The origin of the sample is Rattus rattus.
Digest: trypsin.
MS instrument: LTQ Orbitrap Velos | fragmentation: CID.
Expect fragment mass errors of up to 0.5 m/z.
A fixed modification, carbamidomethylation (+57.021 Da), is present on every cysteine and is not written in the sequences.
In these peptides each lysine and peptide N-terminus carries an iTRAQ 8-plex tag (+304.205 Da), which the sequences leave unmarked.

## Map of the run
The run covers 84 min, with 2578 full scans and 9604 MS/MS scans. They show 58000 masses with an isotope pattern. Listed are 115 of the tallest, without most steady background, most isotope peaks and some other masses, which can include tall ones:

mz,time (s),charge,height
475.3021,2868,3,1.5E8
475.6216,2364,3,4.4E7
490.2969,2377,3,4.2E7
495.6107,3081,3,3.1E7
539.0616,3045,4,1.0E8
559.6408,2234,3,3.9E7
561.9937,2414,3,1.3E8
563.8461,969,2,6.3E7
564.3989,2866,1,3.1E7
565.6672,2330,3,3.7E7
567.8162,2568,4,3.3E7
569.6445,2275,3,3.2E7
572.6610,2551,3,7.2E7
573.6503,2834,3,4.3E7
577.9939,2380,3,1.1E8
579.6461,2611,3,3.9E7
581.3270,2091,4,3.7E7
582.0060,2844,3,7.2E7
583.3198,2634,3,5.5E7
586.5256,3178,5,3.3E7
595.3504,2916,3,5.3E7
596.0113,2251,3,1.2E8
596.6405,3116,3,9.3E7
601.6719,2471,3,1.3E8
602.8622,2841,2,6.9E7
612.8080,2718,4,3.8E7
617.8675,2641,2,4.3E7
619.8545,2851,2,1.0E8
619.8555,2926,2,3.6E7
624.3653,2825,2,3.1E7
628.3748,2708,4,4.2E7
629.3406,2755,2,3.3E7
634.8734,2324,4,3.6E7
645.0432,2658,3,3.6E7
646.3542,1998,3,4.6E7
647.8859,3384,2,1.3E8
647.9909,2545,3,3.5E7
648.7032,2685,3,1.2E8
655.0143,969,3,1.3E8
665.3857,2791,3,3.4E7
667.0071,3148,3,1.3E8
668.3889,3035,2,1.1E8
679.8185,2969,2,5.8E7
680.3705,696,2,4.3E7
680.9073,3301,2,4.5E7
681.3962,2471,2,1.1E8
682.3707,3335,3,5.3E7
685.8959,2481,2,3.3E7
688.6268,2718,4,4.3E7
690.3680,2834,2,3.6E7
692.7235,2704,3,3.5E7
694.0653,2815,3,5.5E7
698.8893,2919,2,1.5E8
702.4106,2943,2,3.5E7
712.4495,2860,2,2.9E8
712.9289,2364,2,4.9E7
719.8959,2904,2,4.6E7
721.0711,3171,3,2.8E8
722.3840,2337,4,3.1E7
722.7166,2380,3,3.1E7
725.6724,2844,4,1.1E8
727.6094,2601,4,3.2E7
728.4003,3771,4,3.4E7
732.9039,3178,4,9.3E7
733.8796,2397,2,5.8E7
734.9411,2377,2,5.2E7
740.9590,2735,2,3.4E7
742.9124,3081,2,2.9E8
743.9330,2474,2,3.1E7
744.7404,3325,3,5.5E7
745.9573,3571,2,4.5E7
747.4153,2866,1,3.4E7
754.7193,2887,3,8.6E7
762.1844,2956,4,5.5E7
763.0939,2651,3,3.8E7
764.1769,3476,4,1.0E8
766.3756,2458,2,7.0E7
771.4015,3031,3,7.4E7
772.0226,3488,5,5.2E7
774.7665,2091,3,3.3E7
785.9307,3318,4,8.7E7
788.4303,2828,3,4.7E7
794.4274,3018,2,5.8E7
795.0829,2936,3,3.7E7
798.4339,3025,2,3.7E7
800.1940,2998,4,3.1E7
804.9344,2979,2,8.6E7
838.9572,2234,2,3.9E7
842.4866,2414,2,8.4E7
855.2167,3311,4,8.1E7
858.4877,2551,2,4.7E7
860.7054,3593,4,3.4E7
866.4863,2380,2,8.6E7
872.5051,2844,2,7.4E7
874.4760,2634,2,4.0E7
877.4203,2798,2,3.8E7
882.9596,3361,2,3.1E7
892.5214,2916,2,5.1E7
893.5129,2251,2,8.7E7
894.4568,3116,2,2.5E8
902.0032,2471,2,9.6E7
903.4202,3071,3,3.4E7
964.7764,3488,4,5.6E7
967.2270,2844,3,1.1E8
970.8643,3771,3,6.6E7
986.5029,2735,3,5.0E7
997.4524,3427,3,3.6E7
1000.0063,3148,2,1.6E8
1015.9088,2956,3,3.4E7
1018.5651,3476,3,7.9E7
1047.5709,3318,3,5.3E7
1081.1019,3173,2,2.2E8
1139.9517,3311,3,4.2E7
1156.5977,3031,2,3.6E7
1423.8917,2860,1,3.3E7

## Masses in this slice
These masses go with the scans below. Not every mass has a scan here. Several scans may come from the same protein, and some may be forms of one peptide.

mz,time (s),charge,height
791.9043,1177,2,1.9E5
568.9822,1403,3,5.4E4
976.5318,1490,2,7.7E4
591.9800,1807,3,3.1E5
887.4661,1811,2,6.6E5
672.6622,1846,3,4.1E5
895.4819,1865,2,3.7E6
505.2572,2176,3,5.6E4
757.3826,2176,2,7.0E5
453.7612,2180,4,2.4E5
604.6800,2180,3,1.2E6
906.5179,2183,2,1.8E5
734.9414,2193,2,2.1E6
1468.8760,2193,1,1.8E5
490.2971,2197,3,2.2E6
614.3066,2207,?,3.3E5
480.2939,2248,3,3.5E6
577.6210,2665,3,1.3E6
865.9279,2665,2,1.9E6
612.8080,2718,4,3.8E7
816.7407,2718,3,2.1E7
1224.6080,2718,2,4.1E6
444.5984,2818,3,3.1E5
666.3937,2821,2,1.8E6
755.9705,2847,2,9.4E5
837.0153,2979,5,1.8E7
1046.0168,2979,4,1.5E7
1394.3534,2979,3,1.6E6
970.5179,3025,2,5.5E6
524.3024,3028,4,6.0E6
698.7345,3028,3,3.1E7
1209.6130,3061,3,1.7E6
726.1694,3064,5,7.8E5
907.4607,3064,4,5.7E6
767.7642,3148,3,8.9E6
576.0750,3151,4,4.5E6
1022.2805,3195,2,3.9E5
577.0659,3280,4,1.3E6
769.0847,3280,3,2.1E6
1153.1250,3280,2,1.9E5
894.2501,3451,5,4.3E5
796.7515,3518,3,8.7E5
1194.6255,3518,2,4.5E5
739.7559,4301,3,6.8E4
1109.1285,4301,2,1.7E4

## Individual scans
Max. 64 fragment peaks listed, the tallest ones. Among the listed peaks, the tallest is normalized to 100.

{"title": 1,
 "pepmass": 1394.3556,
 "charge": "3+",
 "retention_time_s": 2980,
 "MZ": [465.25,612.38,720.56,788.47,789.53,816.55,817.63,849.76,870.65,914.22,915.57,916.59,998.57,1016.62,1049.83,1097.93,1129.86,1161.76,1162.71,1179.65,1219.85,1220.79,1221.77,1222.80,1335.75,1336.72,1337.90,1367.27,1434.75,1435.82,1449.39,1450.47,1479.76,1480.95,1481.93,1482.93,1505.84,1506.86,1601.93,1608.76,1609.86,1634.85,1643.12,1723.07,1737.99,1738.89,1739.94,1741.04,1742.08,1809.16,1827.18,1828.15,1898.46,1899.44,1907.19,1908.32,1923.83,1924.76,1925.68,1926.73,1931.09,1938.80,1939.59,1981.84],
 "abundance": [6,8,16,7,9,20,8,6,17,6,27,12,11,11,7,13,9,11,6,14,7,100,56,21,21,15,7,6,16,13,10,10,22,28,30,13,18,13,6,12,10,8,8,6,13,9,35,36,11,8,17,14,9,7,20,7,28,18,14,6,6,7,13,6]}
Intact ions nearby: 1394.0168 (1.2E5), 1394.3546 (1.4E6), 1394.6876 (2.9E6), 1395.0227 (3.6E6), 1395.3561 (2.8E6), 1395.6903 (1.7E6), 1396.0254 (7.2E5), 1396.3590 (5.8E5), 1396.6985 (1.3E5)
Labelled peaks: 720.56 y3, 849.76 y4, 1220.79 y8, 1335.75 y9, 1434.75 y10, 1505.84 y11, 1643.12 y12, 1739.94 y13, 870.65 y13^2, 1827.18 y14, 914.22 y14^2, 1129.86 y19^2, 465.25 b1, 612.38 b2, 816.55 b4, 915.57 b5, 1016.62 b6, 1179.65 b7, 1479.76 b10, 1608.76 b11, 1737.99 b12, 1923.83 b14, 1449.39 y25-H2O^2, 998.57 b6-H2O, 1161.76 b7-H2O, 788.47 a4, 817.63 b4 13C, 916.59 b5 13C, 1162.71 b7-H2O 13C, 1336.72 y9 13C, 1435.82 y10 13C, 1506.86 y11 13C, 1609.86 b11 13C, 1738.89 b12 13C, 1741.04 y13 13C, 1828.15 y14 13C, 1924.76 b14 13C
Candidates:
* CFGFVTYSNVEEADAAM[Oxidation]AASPHAVDGNTVELKR (99%)

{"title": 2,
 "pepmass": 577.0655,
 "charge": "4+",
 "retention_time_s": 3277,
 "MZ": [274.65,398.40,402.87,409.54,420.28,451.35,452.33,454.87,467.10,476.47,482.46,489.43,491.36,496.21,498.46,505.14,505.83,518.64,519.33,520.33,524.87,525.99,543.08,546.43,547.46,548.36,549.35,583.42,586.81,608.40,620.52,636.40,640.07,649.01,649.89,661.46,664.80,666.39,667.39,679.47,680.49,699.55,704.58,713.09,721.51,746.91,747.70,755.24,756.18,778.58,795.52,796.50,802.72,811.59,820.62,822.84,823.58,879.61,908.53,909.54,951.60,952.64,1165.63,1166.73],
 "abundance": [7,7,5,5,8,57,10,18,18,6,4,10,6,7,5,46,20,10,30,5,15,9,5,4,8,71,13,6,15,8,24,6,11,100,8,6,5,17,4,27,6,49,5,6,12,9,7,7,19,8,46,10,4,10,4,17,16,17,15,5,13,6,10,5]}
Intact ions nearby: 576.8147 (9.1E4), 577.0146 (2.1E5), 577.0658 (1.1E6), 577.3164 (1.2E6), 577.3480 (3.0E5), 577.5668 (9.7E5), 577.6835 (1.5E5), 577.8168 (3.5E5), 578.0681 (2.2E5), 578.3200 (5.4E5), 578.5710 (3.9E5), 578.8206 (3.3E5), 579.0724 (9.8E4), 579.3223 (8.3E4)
Labelled peaks: 451.35 y1, 548.36 y2, 661.46 y3, 489.43 y5^2, 620.52 y7^2, 649.01 y8^2, 699.55 y9^2, 756.18 y10^2, 820.62 y11^2, 420.28 b1, 519.33 b2, 666.39 b3, 795.52 b4, 908.53 b5, 454.87 b5^2, 664.80 b9^2, 822.84 b11^2, 879.61 b12^2, 640.07 y8-H2O^2, 746.91 y10-H2O^2, 811.59 y11-H2O^2, 524.87 b7-H2O^2, 491.36 a2, 452.33 y1 13C, 520.33 b2 13C, 549.35 y2 13C, 667.39 b3 13C, 796.50 b4 13C, 909.54 b5 13C
Candidates:
* DVFELTGDFCRLPK (99%)

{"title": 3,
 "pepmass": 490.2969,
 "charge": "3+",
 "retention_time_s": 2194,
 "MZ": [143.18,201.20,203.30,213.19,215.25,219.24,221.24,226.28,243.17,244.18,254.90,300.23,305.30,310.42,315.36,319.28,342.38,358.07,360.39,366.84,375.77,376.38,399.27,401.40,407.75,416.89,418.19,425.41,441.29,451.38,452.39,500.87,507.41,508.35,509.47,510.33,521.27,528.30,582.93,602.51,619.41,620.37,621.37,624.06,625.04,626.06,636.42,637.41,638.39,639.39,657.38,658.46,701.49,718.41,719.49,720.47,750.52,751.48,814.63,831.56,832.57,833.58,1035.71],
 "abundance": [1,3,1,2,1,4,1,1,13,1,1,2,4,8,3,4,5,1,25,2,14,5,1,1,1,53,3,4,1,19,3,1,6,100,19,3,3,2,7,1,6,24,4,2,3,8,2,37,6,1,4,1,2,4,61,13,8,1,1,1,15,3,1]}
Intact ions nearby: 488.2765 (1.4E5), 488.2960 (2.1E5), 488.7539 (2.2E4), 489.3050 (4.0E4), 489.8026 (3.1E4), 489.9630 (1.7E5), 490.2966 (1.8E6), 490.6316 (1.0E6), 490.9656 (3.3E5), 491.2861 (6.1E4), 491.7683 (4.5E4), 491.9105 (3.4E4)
Labelled peaks: 451.38 y1, 508.35 y2, 637.41 y3, 319.28 y3^2, 750.52 y4, 375.77 y4^2, 425.41 y5^2, 521.27 b2, 620.37 b3, 719.49 b4, 360.39 b4^2, 832.57 b5, 416.89 b5^2, 619.41 y3-H2O, 452.39 y1 13C, 509.47 y2 13C, 621.37 b3 13C, 638.39 y3 13C, 720.47 b4 13C, 751.48 y4 13C, 833.58 b5 13C
Candidates:
* SEVVLEGK (99%)

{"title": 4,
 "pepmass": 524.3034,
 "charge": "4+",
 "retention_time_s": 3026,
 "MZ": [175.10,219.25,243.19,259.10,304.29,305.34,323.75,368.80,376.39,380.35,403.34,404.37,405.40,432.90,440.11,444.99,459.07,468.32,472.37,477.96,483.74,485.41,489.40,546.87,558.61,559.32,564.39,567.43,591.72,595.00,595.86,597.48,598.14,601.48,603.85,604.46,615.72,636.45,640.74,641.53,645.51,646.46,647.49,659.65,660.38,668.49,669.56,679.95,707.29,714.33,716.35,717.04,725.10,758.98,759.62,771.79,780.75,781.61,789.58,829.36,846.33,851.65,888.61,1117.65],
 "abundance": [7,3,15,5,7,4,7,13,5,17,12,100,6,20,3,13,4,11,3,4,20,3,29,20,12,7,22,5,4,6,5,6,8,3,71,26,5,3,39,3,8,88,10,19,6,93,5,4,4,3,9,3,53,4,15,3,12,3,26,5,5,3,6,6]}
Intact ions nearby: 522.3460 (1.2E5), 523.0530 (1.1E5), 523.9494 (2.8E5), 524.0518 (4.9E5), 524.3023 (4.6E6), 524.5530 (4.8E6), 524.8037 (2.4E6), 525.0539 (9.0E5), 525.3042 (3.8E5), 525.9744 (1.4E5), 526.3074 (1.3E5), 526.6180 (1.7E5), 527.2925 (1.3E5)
Labelled peaks: 175.10 y1, 304.29 y2, 368.80 y3^2, 432.90 y4^2, 546.87 y6^2, 603.85 y7^2, 403.34 y7^3, 668.49 y8^2, 725.10 y9^2, 483.74 y9^3, 789.58 y10^2, 564.39 y11^3, 404.37 b1, 646.46 b3, 759.62 b4, 380.35 b4^2, 888.61 b5, 444.99 b5^2, 1117.65 b7, 679.95 b9^2, 659.65 y8-H2O^2, 780.75 y10-H2O^2, 376.39 a1, 489.40 a2 or y5^2, 405.40 b1 13C, 647.49 b3 13C
Candidates:
* VLELENDLQKER (99%)

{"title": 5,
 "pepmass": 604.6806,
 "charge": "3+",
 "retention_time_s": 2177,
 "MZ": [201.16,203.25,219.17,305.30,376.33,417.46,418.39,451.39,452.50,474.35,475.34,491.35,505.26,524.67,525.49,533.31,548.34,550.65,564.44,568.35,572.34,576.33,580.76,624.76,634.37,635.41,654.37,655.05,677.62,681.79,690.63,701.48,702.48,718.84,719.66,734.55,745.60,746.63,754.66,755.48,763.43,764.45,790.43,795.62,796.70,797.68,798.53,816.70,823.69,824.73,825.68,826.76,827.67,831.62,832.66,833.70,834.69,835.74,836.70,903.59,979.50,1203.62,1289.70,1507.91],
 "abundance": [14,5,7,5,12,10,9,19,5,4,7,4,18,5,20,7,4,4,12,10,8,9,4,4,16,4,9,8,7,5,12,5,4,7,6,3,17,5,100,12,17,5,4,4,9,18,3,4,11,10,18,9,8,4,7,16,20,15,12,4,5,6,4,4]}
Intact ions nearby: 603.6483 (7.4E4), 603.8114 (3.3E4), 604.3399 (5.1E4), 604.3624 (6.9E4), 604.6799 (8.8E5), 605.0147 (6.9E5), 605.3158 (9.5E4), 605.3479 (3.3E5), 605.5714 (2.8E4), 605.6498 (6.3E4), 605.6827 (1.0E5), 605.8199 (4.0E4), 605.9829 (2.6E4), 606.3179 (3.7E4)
Labelled peaks: 451.39 y1, 564.44 y2, 677.62 y3, 833.70 y4, 525.49 y6^2, 654.37 y8^2, 718.84 y9^2, 376.33 b1, 505.26 b2, 634.37 b3, 763.43 b4, 979.50 b6, 568.35 b7^2, 816.70 y4-NH3, 452.50 y1 13C, 635.41 b3 13C, 764.45 b4 13C
Candidates:
* AEEESERLLK (99%)

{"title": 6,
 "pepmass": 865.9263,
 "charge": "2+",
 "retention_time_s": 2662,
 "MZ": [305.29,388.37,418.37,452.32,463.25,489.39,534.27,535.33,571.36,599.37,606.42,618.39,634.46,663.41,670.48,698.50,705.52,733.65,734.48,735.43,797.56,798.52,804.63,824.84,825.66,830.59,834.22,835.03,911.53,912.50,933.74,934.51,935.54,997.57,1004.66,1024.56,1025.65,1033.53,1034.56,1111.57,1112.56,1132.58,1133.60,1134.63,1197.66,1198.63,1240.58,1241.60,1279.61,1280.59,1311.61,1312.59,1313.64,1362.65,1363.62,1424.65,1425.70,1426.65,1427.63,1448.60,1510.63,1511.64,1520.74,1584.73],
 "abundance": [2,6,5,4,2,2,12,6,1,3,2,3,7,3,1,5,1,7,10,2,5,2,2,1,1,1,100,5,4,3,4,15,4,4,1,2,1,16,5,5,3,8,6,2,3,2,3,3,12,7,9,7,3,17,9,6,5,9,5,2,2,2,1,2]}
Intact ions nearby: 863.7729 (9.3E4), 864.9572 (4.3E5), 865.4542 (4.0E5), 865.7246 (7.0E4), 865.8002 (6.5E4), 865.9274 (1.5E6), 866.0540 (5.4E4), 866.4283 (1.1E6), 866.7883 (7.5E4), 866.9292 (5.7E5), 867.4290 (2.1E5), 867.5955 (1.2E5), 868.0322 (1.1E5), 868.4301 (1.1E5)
Labelled peaks: 463.25 y4, 534.27 y5, 663.41 y6, 734.48 y7, 934.51 y9, 1033.53 y10, 1132.58 y11, 1279.61 y12, 452.32 b1, 599.37 b2, 698.50 b3, 797.56 b4, 997.57 b6, 1197.66 b8, 388.37 y3-H2O, 571.36 a2, 670.48 a3, 535.33 y5 13C, 735.43 y7 13C, 798.52 b4 13C, 935.54 y9 13C, 1034.56 y10 13C, 1133.60 y11 13C, 1198.63 b8 13C, 1280.59 y12 13C
Candidates:
* M[Oxidation]FVVAEAEAGACR (99%)

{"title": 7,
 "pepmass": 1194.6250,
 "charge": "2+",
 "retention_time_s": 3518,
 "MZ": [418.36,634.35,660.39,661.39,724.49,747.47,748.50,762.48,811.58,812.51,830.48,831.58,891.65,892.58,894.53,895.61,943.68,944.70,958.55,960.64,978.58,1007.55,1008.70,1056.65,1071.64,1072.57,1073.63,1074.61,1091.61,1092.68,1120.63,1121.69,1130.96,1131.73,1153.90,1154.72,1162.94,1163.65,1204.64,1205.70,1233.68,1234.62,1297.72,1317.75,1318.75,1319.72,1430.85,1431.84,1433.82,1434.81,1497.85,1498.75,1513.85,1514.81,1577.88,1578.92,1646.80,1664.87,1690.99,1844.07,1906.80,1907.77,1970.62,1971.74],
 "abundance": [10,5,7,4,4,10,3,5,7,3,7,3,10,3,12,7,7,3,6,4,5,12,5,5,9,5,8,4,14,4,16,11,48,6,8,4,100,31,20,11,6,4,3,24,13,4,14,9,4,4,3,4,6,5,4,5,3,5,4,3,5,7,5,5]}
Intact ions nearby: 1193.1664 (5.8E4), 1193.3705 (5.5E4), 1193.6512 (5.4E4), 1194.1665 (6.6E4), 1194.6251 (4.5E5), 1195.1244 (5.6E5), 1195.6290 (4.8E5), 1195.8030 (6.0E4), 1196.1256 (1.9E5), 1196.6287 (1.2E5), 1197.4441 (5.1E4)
Labelled peaks: 724.49 y6, 811.58 y7, 958.55 y8, 1071.64 y9, 1297.72 y11, 1497.85 y13, 418.36 b1, 634.35 b3, 762.48 b4, 891.65 b5, 978.58 b6, 1091.61 b7, 1204.64 b8, 1317.75 b9, 1430.85 b10, 1577.88 b11, 1664.87 b12, 960.64 b6-H2O, 1073.63 b7-H2O, 1646.80 b12-H2O, 812.51 y7 13C, 892.58 b5 13C, 1072.57 y9 13C, 1092.68 b7 13C, 1205.70 b8 13C, 1318.75 b9 13C, 1431.84 b10 13C
Candidates:
* LSEQESLLLLM[Oxidation]SPSM[Oxidation]AFR (99%)

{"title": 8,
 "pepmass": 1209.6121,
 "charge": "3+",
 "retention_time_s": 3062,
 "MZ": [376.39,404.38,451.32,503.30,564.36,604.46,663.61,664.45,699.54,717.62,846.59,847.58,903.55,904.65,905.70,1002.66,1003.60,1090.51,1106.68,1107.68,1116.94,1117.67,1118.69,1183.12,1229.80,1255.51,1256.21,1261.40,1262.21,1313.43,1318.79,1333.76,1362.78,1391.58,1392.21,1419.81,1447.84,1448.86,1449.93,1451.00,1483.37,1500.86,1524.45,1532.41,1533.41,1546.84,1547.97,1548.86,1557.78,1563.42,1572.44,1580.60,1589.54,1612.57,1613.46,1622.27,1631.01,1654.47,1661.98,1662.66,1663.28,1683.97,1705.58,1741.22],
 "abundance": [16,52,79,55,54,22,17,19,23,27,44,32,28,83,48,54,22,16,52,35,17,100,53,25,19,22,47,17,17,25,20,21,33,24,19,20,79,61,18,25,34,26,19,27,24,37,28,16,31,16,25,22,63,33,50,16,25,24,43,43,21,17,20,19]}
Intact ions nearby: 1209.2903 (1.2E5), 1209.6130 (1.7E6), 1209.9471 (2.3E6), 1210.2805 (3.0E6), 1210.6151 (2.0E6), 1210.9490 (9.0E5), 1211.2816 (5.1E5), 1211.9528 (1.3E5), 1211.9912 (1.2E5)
Labelled peaks: 451.32 y1, 564.36 y2, 663.61 y3, 904.65 y5, 1106.68 y7, 1333.76 y9, 1447.84 y10, 1546.84 y11, 1683.97 y12, 1255.51 y19^2, 1313.43 y20^2, 1362.78 y21^2, 1391.58 y22^2, 1612.57 y26^2, 404.38 b1, 503.30 b2, 604.46 b3, 717.62 b4, 846.59 b5, 903.55 b6, 1002.66 b7, 1117.67 b8, 1318.79 b10, 1090.51 b17^2, 1261.40 b20^2, 1532.41 b25^2, 699.54 b4-H2O, 376.39 a1, 905.70 y5 13C, 1003.60 b7 13C, 1107.68 y7 13C, 1118.69 b8 13C, 1448.86 y10 13C, 1547.97 y11 13C
Candidates:
* VVTIEGVDSNM[Oxidation]CCGTHVNNLSDLQVIK (99%)

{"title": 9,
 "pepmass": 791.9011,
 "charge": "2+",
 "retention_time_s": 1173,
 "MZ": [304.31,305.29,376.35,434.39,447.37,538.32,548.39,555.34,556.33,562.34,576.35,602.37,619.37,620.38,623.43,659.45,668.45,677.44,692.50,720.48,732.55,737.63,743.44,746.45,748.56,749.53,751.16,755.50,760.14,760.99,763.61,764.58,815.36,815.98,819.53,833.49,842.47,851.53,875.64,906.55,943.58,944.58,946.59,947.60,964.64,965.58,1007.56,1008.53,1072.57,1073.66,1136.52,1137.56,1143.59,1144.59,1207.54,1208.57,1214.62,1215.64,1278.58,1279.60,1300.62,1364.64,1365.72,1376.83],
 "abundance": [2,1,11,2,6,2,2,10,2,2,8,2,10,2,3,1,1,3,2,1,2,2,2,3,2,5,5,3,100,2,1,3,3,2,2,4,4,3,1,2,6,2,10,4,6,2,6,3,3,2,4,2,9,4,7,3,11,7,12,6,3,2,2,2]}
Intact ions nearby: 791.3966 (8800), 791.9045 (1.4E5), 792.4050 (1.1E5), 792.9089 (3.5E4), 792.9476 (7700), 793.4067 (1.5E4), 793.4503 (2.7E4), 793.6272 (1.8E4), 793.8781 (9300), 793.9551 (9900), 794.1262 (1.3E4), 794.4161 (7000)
Labelled peaks: 619.37 y5, 906.55 y8, 1007.56 y9, 1136.52 y10, 1207.54 y11, 376.35 b1, 447.37 b2, 576.35 b3, 677.44 b4, 764.58 b5, 851.53 b6, 964.64 b7, 659.45 b4-H2O, 746.45 b5-H2O, 833.49 b6-H2O, 946.59 b7-H2O, 548.39 a3, 620.38 y5 13C, 965.58 b7 13C, 1008.53 y9 13C, 1137.56 y10 13C, 1208.57 y11 13C
Candidates:
* AAETSSIPAM[Oxidation]ER (99%)

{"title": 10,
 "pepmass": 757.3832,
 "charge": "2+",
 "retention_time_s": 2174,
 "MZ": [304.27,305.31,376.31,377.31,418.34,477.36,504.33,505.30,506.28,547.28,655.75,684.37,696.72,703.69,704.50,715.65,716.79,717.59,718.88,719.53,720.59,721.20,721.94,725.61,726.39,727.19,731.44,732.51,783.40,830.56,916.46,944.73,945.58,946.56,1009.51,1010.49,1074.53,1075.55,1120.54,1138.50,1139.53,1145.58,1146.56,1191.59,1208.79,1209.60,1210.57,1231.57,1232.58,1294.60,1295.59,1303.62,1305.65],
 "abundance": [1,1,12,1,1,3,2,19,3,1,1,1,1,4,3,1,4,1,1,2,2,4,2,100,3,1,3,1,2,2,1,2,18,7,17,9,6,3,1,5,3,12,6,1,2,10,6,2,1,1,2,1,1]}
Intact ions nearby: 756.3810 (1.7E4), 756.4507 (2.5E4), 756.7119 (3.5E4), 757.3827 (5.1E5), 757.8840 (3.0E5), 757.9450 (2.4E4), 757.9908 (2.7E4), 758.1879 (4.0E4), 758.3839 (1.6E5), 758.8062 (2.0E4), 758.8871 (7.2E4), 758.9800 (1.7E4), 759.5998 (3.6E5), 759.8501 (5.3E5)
Labelled peaks: 783.40 y6, 1009.51 y8, 1138.50 y9, 376.31 b1, 505.30 b2, 731.44 b4, 1074.53 b7-NH3, 477.36 a2, 377.31 b1 13C, 506.28 b2 13C, 732.51 b4 13C, 1010.49 y8 13C, 1075.55 b7-NH3 13C, 1139.53 y9 13C
Candidates:
* AEPEVNM[Oxidation]FTR (99%)

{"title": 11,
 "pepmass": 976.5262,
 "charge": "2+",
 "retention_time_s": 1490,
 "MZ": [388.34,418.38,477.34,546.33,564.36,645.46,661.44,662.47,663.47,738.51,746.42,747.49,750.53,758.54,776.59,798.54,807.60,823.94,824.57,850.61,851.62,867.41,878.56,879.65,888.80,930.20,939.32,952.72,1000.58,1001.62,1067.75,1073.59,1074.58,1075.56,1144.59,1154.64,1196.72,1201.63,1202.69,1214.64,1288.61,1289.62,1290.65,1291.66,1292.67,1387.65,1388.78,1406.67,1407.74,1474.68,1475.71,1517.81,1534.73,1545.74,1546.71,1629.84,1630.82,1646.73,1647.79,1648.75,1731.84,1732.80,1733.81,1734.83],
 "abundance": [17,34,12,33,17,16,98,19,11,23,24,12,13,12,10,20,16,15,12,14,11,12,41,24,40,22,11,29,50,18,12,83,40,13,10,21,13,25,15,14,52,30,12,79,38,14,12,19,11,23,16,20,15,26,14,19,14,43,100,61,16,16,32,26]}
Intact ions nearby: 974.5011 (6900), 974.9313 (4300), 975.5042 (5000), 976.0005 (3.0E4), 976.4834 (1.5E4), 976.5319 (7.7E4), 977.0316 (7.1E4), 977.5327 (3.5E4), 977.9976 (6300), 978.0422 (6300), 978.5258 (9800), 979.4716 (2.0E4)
Labelled peaks: 738.51 y4, 952.72 y6, 1067.75 y7, 1154.64 y8, 1291.66 y9, 1406.67 y10, 1534.73 y11, 418.38 b1, 546.33 b2, 661.44 b3, 798.54 b4, 1000.58 b6, 1214.64 b8, 888.80 b10^2, 939.32 b11^2, 1517.81 y11-NH3, 867.41 b5-H2O, 1196.72 b8-H2O, 1629.84 b9-NH3, 662.47 b3 13C, 1001.62 b6 13C, 1292.67 y9 13C, 1407.74 y10 13C, 1630.82 b9-NH3 13C
Candidates:
* IQDHSDTLKETG (99%)

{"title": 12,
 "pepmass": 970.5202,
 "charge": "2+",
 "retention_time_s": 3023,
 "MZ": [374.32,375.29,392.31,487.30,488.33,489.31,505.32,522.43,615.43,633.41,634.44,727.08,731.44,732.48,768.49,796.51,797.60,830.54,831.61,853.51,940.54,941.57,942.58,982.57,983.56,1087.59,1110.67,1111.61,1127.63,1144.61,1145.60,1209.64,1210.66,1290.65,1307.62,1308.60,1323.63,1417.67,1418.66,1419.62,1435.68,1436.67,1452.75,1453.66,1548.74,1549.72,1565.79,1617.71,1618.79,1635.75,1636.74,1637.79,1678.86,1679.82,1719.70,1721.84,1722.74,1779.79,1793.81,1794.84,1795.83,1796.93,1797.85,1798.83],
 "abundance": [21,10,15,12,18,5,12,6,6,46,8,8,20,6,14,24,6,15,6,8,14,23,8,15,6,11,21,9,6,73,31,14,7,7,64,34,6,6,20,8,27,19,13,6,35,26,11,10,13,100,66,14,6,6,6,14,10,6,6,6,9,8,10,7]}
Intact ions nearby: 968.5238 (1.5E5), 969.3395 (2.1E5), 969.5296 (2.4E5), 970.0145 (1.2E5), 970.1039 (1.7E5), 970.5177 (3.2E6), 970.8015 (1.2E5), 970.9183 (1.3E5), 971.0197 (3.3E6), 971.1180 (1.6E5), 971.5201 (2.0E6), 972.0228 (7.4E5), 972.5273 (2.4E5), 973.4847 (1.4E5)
Labelled peaks: 375.29 y3, 488.33 y4, 731.44 y6, 830.54 y7, 1087.59 y9, 1144.61 y10, 1307.62 y11, 1548.74 y13, 392.31 b1, 505.32 b2, 633.41 b3, 796.51 b4, 853.51 b5, 982.57 b6, 1110.67 b7, 1209.64 b8, 1323.63 b9, 1452.75 b10, 1565.79 b11, 1678.86 b12, 940.54 y8-H2O, 941.57 y8-NH3, 1127.63 y10-NH3, 1290.65 y11-NH3, 1417.67 y12-H2O, 1418.66 y12-NH3, 487.30 b2-H2O, 615.43 b3-H2O, 768.49 a4, 1435.68 y12 or b10-NH3, 489.31 y4 13C, 634.44 b3 13C, 732.48 y6 13C, 797.60 b4 13C, 831.61 y7 13C, 942.58 y8-NH3 13C, 983.56 b6 13C, 1111.61 b7 13C, 1145.60 y10 13C, 1210.66 b8 13C, 1308.60 y11 13C, 1419.62 y12-NH3 13C, 1453.66 b10 13C, 1549.72 y13 13C, 1679.82 b12 13C
Candidates:
* SLQYGEQVNEILSR (99%)

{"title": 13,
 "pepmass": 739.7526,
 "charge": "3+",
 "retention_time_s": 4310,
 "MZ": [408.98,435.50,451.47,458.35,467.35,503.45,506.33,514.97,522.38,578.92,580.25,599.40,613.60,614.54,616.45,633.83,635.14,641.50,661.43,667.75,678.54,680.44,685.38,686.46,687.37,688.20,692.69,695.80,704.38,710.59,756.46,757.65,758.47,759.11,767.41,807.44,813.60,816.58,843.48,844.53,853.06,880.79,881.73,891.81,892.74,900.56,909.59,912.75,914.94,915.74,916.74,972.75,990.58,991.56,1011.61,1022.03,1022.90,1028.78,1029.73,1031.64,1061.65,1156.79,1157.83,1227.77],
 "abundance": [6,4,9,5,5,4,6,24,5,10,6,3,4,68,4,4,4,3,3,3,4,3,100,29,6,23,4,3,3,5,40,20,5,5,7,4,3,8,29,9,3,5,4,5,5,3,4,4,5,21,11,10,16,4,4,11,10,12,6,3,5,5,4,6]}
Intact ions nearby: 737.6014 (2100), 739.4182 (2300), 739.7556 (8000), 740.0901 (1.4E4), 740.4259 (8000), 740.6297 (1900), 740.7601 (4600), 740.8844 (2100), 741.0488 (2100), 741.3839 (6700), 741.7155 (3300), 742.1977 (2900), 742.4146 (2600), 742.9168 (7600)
Labelled peaks: 685.38 y6, 756.46 y7, 843.48 y8, 990.58 y9, 1061.65 y10, 503.45 b2, 616.45 b3, 816.58 b5, 915.74 b6, 1028.78 b7, 514.97 b7^2, 1156.79 b8, 578.92 b8^2, 1227.77 b9, 614.54 b9^2, 688.20 b10^2, 972.75 b16^2, 1022.03 b17^2, 686.46 y6 13C, 757.65 y7 13C, 844.53 y8 13C, 916.74 b6 13C, 991.56 y9 13C, 1029.73 b7 13C, 1157.83 b8 13C
Candidates:
* VVLAEVIQAFSAPENAVR (99%)

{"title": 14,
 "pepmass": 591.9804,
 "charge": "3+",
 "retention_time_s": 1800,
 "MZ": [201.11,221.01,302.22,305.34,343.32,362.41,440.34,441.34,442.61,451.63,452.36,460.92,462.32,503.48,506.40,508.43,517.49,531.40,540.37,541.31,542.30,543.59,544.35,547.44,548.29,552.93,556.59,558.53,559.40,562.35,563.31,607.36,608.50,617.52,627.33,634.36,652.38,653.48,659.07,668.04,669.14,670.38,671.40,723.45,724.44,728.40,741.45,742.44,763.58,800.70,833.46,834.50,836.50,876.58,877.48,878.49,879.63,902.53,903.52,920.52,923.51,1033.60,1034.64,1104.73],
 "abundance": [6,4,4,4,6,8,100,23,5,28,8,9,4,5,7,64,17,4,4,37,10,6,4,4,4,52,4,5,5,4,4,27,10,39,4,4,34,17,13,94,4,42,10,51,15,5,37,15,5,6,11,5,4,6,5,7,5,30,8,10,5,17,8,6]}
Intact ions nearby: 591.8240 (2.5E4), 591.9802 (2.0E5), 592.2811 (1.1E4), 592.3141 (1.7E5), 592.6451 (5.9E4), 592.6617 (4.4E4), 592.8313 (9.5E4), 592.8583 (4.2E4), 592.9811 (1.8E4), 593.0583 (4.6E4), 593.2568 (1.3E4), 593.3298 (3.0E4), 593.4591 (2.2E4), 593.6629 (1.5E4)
Labelled peaks: 343.32 y3, 440.34 y4, 541.31 y5, 670.38 y6, 741.45 y7, 506.40 b2, 607.36 b3, 833.46 b5, 920.52 b6, 460.92 b6^2, 1033.60 b7, 517.49 b7^2, 1104.73 b8, 552.93 b8^2, 617.52 b9^2, 668.04 b10^2, 652.38 y6-H2O, 362.41 y7-H2O^2, 836.50 y8-H2O, 923.51 y9-H2O, 462.32 y9-H2O^2, 902.53 b6-H2O, 508.43 b7-H2O^2, 659.07 b10-H2O^2, 441.34 y4 13C, 542.30 y5 13C, 608.50 b3 13C, 653.48 y6-H2O 13C, 671.40 y6 13C, 742.44 y7 13C, 834.50 b5 13C, 1034.64 b7 13C
Candidates:
* SNTPESIAETPPAR (99%)

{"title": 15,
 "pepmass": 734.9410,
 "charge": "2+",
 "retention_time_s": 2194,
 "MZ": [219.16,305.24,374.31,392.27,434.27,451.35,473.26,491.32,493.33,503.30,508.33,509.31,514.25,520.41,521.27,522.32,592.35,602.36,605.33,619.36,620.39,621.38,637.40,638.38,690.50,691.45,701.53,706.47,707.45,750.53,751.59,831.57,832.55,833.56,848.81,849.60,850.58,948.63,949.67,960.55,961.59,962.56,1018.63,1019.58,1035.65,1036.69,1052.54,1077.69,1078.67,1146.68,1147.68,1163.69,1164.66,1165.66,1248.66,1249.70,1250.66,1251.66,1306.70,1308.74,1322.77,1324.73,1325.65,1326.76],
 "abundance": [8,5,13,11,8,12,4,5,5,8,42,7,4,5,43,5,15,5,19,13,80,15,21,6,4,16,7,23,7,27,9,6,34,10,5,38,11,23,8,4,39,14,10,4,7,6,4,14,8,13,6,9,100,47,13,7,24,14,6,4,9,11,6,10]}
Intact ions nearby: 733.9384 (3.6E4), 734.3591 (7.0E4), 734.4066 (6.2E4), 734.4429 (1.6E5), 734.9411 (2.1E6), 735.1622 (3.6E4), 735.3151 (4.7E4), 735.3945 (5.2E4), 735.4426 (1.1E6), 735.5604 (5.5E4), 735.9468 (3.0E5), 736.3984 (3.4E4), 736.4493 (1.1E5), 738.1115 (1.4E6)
The same neutral mass as scan 3, at another charge and at about the same time. The peaks in common include scan 3's b2, b3, b5, y1, y2, y3 and y4.
Labelled peaks: 451.35 y1, 508.33 y2, 637.40 y3, 750.53 y4, 849.60 y5, 948.63 y6, 1077.69 y7, 392.27 b1, 521.27 b2, 620.39 b3, 832.55 b5, 961.59 b6, 1018.63 b7, 434.27 y1-NH3, 491.32 y2-NH3, 619.36 y3-H2O, 831.57 y5-H2O, 503.30 b2-H2O, 602.36 b3-H2O, 701.53 b4-H2O, 493.33 a2, 592.35 a3, 691.45 a4, 509.31 y2 13C, 522.32 b2 13C, 621.38 b3 13C, 638.38 y3 13C, 751.59 y4 13C, 833.56 b5 13C, 850.58 y5 13C, 949.67 y6 13C, 962.56 b6 13C, 1019.58 b7 13C, 1078.67 y7 13C
Candidates:
* SEVVLEGK (99%)

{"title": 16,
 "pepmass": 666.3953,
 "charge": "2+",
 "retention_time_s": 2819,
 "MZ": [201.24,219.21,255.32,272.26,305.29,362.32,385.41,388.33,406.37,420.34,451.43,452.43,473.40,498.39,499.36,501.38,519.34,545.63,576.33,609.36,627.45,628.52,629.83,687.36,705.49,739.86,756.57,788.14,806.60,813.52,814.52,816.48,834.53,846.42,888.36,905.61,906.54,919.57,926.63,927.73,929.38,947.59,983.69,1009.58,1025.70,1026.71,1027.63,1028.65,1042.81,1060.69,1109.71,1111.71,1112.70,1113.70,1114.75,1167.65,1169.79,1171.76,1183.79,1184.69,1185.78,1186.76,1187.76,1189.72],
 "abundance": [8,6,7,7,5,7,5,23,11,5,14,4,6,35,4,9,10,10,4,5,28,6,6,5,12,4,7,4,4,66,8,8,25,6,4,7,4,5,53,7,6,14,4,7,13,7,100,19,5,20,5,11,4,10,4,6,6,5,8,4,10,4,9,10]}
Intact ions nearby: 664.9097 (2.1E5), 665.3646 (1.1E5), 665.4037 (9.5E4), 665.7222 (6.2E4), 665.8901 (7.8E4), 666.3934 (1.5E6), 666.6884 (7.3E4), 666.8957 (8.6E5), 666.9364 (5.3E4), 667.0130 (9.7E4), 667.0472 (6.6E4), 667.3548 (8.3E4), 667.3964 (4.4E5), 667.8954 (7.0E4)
Labelled peaks: 272.26 y2, 385.41 y3, 498.39 y4, 627.45 y5, 756.57 y6, 813.52 y7, 926.63 y8, 406.37 b1, 519.34 b2, 576.33 b3, 705.49 b4, 834.53 b5, 947.59 b6, 1060.69 b7, 609.36 y5-H2O, 501.38 b2-H2O, 687.36 b4-H2O, 816.48 b5-H2O, 1042.81 b7-H2O, 806.60 a5, 919.57 a6, 499.36 y4 13C, 628.52 y5 13C, 814.52 y7 13C, 927.73 y8 13C
Candidates:
* TIGEELLPR (99%)

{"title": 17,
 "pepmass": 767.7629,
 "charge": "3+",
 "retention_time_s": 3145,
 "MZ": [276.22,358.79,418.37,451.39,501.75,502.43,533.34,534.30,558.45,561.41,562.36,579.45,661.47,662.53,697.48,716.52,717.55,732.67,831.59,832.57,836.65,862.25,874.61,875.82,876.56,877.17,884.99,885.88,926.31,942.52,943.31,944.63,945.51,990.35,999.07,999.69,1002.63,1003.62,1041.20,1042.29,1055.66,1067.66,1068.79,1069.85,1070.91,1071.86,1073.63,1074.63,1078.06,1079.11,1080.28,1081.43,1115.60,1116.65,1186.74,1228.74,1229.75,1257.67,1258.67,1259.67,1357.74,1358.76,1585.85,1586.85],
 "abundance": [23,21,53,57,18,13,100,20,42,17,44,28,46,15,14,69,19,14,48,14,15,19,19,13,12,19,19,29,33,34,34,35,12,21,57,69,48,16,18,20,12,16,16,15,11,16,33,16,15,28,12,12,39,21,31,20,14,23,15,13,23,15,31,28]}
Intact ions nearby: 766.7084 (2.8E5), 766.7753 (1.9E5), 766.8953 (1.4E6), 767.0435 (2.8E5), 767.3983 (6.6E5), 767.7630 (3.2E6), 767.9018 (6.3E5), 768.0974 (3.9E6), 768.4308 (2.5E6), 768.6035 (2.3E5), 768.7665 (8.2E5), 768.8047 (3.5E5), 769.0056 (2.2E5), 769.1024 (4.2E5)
Labelled peaks: 451.39 y1, 579.45 y2, 716.52 y3, 358.79 y3^2, 831.59 y4, 944.63 y5, 1073.63 y6, 1186.74 y7, 884.99 y12^2, 942.52 y13^2, 418.37 b1, 533.34 b2, 661.47 b3, 874.61 b5, 1002.63 b6, 1115.60 b7, 558.45 b7^2, 1228.74 b8, 1357.74 b9, 1585.85 b11, 862.25 b12^2, 926.31 b13^2, 561.41 y2-H2O, 1055.66 y6-H2O, 534.30 b2 13C, 662.53 b3 13C, 717.55 y3 13C, 832.57 y4 13C, 945.51 y5 13C, 1003.62 b6 13C, 1074.63 y6 13C, 1116.65 b7 13C, 1229.75 b8 13C, 1358.76 b9 13C, 1586.85 b11 13C
Candidates:
* IDQVNQLLELDHQK (90%)

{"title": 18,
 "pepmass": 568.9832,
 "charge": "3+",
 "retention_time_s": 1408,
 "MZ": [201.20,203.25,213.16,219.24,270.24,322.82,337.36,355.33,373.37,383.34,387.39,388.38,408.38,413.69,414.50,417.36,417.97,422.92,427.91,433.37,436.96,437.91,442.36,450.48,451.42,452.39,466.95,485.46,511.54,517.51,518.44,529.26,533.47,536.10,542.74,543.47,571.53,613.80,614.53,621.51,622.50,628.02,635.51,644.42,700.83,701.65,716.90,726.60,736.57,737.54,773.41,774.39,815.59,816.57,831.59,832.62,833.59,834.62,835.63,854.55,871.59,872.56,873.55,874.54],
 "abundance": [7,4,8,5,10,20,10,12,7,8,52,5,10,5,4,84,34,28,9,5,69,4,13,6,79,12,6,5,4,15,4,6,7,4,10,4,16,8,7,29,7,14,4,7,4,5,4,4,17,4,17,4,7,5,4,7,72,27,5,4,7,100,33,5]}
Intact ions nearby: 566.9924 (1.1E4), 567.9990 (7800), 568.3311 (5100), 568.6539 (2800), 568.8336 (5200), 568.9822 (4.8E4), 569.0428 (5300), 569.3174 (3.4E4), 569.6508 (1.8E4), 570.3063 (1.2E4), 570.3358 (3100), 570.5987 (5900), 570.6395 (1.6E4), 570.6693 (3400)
Labelled peaks: 451.42 y1, 621.51 y3, 736.57 y4, 833.59 y5, 417.36 y5^2, 466.95 y6^2, 442.36 b1, 644.42 b3, 322.82 b3^2, 773.41 b4, 387.39 b4^2, 872.56 b5, 436.96 b5^2, 485.46 b6^2, 542.74 b7^2, 571.53 b8^2, 628.02 b9^2, 433.37 y1-H2O, 815.59 y5-H2O, 408.38 y5-H2O^2, 854.55 b5-H2O, 427.91 b5-H2O^2, 452.39 y1 13C, 622.50 y3 13C, 737.54 y4 13C, 774.39 b4 13C, 834.62 y5 13C, 873.55 b5 13C
Candidates:
* HSDEVPDGIK (99%)

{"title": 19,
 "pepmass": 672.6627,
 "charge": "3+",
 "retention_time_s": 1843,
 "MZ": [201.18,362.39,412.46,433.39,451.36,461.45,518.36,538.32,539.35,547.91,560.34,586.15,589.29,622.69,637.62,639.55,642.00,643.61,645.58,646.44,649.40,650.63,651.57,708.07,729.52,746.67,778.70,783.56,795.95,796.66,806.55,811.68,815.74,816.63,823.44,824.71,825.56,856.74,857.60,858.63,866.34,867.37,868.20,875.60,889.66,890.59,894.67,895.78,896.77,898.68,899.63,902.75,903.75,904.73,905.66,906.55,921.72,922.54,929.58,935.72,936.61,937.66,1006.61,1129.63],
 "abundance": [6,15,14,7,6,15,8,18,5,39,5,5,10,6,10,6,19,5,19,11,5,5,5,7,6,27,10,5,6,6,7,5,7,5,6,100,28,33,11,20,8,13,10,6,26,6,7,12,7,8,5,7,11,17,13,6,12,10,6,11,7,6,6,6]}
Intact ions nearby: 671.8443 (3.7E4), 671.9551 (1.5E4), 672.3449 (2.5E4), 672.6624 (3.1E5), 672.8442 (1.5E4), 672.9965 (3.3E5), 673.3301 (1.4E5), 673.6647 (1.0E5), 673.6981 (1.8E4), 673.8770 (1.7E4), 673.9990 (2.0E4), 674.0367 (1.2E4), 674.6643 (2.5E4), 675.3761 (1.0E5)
Labelled peaks: 451.36 y3, 538.32 y4, 823.44 y6, 412.46 y6^2, 547.91 y9^2, 778.70 y14^2, 362.39 b1, 461.45 b2, 518.36 b3, 589.29 b4, 783.56 b13^2, 856.74 b14^2, 921.72 b15^2, 649.40 y5-H2O, 539.35 y4 13C
Candidates:
* GVGAGM[Oxidation]EAAERESFER (95%)

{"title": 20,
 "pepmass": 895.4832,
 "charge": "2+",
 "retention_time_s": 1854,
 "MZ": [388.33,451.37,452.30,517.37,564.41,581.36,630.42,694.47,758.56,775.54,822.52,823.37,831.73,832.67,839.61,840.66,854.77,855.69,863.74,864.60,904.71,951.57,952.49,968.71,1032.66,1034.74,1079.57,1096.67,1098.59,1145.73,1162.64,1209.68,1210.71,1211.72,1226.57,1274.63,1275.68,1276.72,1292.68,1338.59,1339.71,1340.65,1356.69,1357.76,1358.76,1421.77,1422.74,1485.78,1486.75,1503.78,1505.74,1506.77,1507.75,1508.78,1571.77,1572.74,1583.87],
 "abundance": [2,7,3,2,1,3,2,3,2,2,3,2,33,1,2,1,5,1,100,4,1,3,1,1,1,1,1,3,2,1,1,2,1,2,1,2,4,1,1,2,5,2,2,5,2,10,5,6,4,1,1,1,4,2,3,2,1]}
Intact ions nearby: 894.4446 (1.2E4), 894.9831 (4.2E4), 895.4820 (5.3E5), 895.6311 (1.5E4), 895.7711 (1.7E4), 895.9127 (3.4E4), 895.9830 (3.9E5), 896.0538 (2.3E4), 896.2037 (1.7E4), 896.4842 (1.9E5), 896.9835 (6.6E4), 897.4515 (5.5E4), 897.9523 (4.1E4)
Labelled peaks: 451.37 y1, 1096.67 y6, 452.30 b1, 581.36 b2, 694.47 b3, 1098.59 b6, 1339.71 b8, 1340.65 b8 13C
Candidates:
* M[Oxidation]EIQEM[Oxidation]QLK (70%)
* M[Oxidation]ELQEM[Oxidation]QLK (20%)

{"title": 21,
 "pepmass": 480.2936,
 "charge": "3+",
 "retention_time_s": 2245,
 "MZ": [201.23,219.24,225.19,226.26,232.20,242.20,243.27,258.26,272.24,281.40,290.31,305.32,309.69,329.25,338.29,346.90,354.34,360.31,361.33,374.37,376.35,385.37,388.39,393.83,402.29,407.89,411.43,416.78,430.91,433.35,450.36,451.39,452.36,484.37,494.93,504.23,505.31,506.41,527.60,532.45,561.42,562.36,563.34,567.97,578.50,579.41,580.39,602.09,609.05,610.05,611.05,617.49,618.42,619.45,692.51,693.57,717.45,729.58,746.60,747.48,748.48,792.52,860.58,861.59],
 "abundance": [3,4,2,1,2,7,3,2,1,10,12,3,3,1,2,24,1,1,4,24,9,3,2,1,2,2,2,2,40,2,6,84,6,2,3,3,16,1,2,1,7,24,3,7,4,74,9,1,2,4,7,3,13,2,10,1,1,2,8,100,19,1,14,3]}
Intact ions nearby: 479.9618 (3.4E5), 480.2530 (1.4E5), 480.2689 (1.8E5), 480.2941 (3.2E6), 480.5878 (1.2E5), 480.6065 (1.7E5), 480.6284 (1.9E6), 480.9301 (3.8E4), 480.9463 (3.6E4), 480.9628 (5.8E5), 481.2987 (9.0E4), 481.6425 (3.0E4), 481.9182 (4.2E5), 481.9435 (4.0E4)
Labelled peaks: 451.39 y1, 579.41 y2, 290.31 y2^2, 692.51 y3, 346.90 y3^2, 411.43 y4^2, 376.35 b1, 505.31 b2, 618.42 b3, 747.48 b4, 374.37 b4^2, 860.58 b5, 430.91 b5^2, 494.93 b6^2, 561.42 y2-H2O, 562.36 y2-NH3, 452.36 y1 13C, 506.41 b2 13C, 563.34 y2-NH3 13C, 580.39 y2 13C, 619.45 b3 13C, 693.57 y3 13C, 748.48 b4 13C, 861.59 b5 13C
Candidates:
* AELEIQK (80%)
* AELELQK (10%)

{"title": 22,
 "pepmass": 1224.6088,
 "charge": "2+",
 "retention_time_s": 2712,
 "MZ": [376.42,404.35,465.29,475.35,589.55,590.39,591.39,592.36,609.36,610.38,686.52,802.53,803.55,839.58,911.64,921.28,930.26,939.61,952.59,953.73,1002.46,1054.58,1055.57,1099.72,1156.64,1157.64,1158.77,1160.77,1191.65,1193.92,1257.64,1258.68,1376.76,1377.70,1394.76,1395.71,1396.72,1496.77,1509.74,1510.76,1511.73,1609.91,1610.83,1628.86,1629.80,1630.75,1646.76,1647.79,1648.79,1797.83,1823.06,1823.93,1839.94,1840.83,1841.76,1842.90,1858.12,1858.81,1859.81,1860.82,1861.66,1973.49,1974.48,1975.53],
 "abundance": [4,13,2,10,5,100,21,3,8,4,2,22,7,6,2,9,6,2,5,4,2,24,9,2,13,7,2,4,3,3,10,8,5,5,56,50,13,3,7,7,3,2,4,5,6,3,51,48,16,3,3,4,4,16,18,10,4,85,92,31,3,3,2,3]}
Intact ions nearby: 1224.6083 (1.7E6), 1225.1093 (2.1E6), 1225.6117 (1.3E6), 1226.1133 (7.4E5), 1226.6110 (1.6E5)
Labelled peaks: 609.36 y5, 839.58 y7, 952.59 y8, 1099.72 y9, 1156.64 y10, 1257.64 y11, 1394.76 y12, 1509.74 y13, 1646.76 y14, 1858.81 y16, 404.35 b1, 475.35 b2, 590.39 b3, 802.53 b5, 939.61 b6, 1054.58 b7, 1191.65 b8, 1496.77 b11, 1609.91 b12, 1839.94 b14, 1376.76 y12-H2O, 1628.86 y14-H2O, 1629.80 y14-NH3, 1840.83 y16-H2O, 376.42 a1, 610.38 y5 13C, 803.55 b5 13C, 1055.57 b7 13C, 1157.64 y10 13C, 1258.68 y11 13C, 1395.71 y12 13C, 1510.76 y13 13C, 1630.75 y14-NH3 13C, 1647.79 y14 13C, 1841.76 y16-H2O 13C, 1859.81 y16 13C
Candidates:
* VADPDHDHTGFLTEYVATR (99%)

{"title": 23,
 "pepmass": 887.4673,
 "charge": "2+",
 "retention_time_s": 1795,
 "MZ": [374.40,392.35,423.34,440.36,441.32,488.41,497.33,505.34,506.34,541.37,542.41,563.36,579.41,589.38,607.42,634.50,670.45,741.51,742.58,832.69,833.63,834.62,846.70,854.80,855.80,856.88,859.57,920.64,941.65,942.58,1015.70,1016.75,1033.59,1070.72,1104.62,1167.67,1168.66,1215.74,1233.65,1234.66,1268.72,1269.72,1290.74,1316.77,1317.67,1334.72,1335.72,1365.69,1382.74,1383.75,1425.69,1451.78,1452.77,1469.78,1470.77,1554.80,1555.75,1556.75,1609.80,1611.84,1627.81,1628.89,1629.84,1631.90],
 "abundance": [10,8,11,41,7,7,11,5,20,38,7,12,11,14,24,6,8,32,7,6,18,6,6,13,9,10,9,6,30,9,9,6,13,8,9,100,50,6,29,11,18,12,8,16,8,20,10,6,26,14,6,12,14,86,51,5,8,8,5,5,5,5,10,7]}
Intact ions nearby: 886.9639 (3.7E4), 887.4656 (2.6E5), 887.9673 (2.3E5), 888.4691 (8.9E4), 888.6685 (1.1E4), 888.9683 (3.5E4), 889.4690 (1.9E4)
Same neutral mass as scan 14, at another charge and at about the same time. Recurring here: scan 14's b5, b6, b7, b8, y4, y5, y6 and y7.
Labelled peaks: 440.36 y4, 541.37 y5, 670.45 y6, 741.51 y7, 941.65 y9, 1070.72 y10, 1167.67 y11, 1268.72 y12, 1382.74 y13, 392.35 b1, 506.34 b2, 607.42 b3, 833.63 b5, 920.64 b6, 1033.59 b7, 1104.62 b8, 1233.65 b9, 1334.72 b10, 423.34 y4-NH3, 1365.69 y13-NH3, 488.41 b2-H2O, 589.38 b3-H2O, 1215.74 b9-H2O, 1316.77 b10-H2O, 579.41 a3, 441.32 y4 13C, 542.41 y5 13C, 742.58 y7 13C, 834.62 b5 13C, 942.58 y9 13C, 1168.66 y11 13C, 1234.66 b9 13C, 1269.72 y12 13C, 1335.72 b10 13C, 1383.75 y13 13C
Candidates:
* SNTPESIAETPPAR (99%)

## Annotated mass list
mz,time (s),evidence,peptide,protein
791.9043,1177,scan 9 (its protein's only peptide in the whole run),AAETSSIPAM[Oxidation]ER,Acad10 (rests on one peptide)
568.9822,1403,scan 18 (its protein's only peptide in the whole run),HSDEVPDGIK,Ero1a (rests on one peptide)
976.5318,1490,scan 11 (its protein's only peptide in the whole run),IQDHSDTLKETG,Dhx40 (rests on one peptide)
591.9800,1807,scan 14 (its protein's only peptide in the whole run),SNTPESIAETPPAR,Irs2 (rests on one peptide)
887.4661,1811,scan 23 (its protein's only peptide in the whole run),SNTPESIAETPPAR,Irs2 (rests on one peptide)
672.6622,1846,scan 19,GVGAGM[Oxidation]EAAERESFER,Hip1
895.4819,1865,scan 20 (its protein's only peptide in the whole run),M[Oxidation]EIQEM[Oxidation]QLK (I or L uncertain),Tpm4 (or a close relative) (rests on one peptide)
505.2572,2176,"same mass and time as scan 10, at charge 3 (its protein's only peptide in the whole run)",AEPEVNM[Oxidation]FTR,Crybg3 (rests on one peptide)
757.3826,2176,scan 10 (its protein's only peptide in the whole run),AEPEVNM[Oxidation]FTR,Crybg3 (rests on one peptide)
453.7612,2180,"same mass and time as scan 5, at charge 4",AEEESERLLK,Asns
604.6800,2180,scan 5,AEEESERLLK,Asns
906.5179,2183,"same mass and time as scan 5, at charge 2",AEEESERLLK,Asns
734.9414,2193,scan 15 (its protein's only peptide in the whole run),SEVVLEGK,Ral GTPase-activating protein subunit beta (A6JWW9) (rests on one peptide)
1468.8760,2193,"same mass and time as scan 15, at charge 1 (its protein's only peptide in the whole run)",SEVVLEGK,Ral GTPase-activating protein subunit beta (A6JWW9) (rests on one peptide)
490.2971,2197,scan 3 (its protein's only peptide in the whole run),SEVVLEGK,Ral GTPase-activating protein subunit beta (A6JWW9) (rests on one peptide)
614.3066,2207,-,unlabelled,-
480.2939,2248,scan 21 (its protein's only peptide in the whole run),AELEIQK (I or L uncertain),Aprt (or a close relative) (rests on one peptide)
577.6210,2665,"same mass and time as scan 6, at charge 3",M[Oxidation]FVVAEAEAGACR,Atp2a3
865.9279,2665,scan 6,M[Oxidation]FVVAEAEAGACR,Atp2a3
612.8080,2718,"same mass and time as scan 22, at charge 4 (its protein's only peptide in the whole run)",VADPDHDHTGFLTEYVATR,Mapk1 (rests on one peptide)
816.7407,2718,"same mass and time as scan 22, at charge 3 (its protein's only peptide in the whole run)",VADPDHDHTGFLTEYVATR,Mapk1 (rests on one peptide)
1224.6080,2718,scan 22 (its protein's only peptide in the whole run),VADPDHDHTGFLTEYVATR,Mapk1 (rests on one peptide)
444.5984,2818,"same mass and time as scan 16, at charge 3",TIGEELLPR,Hip1
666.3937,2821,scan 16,TIGEELLPR,Hip1
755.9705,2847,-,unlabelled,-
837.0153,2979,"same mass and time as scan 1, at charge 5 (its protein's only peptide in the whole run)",CFGFVTYSNVEEADAAM[Oxidation]AASPHAVDGNTVELKR,Hnrnpa0 (rests on one peptide)
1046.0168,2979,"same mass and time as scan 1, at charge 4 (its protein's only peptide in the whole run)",CFGFVTYSNVEEADAAM[Oxidation]AASPHAVDGNTVELKR,Hnrnpa0 (rests on one peptide)
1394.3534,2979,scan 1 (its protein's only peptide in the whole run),CFGFVTYSNVEEADAAM[Oxidation]AASPHAVDGNTVELKR,Hnrnpa0 (rests on one peptide)
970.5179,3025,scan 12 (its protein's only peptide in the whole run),SLQYGEQVNEILSR,Dnajc13 (rests on one peptide)
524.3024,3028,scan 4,VLELENDLQKER,Hip1
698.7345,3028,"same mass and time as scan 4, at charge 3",VLELENDLQKER,Hip1
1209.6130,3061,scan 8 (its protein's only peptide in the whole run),VVTIEGVDSNM[Oxidation]CCGTHVNNLSDLQVIK,Aarsd1 (rests on one peptide)
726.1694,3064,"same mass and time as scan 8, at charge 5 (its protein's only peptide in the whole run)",VVTIEGVDSNM[Oxidation]CCGTHVNNLSDLQVIK,Aarsd1 (rests on one peptide)
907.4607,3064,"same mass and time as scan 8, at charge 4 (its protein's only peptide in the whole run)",VVTIEGVDSNM[Oxidation]CCGTHVNNLSDLQVIK,Aarsd1 (rests on one peptide)
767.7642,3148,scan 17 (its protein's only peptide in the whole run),IDQVNQLLELDHQK,Cops2 (rests on one peptide)
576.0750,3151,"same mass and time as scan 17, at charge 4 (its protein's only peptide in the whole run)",IDQVNQLLELDHQK,Cops2 (rests on one peptide)
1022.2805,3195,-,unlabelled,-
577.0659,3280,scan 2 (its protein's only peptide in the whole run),DVFELTGDFCRLPK,Cxxc1 (rests on one peptide)
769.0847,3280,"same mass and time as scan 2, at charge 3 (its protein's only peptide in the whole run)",DVFELTGDFCRLPK,Cxxc1 (rests on one peptide)
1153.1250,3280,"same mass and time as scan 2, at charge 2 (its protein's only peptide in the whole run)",DVFELTGDFCRLPK,Cxxc1 (rests on one peptide)
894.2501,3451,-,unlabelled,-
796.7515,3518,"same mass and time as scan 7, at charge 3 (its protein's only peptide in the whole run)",LSEQESLLLLM[Oxidation]SPSM[Oxidation]AFR,Bcr (rests on one peptide)
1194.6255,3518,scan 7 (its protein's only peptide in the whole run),LSEQESLLLLM[Oxidation]SPSM[Oxidation]AFR,Bcr (rests on one peptide)
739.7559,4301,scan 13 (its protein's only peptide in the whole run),VVLAEVIQAFSAPENAVR,Grcc10 (rests on one peptide)
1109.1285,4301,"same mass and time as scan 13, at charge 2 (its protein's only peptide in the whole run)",VVLAEVIQAFSAPENAVR,Grcc10 (rests on one peptide)

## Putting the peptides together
- Scans 4, 16 and 19: 3 peptides of Huntingtin interacting protein 1 (Hip1, A0A8I6GA90, Rattus norvegicus). These scans cover residues 23-38, 763-771 and 988-999 of its 1038 residues.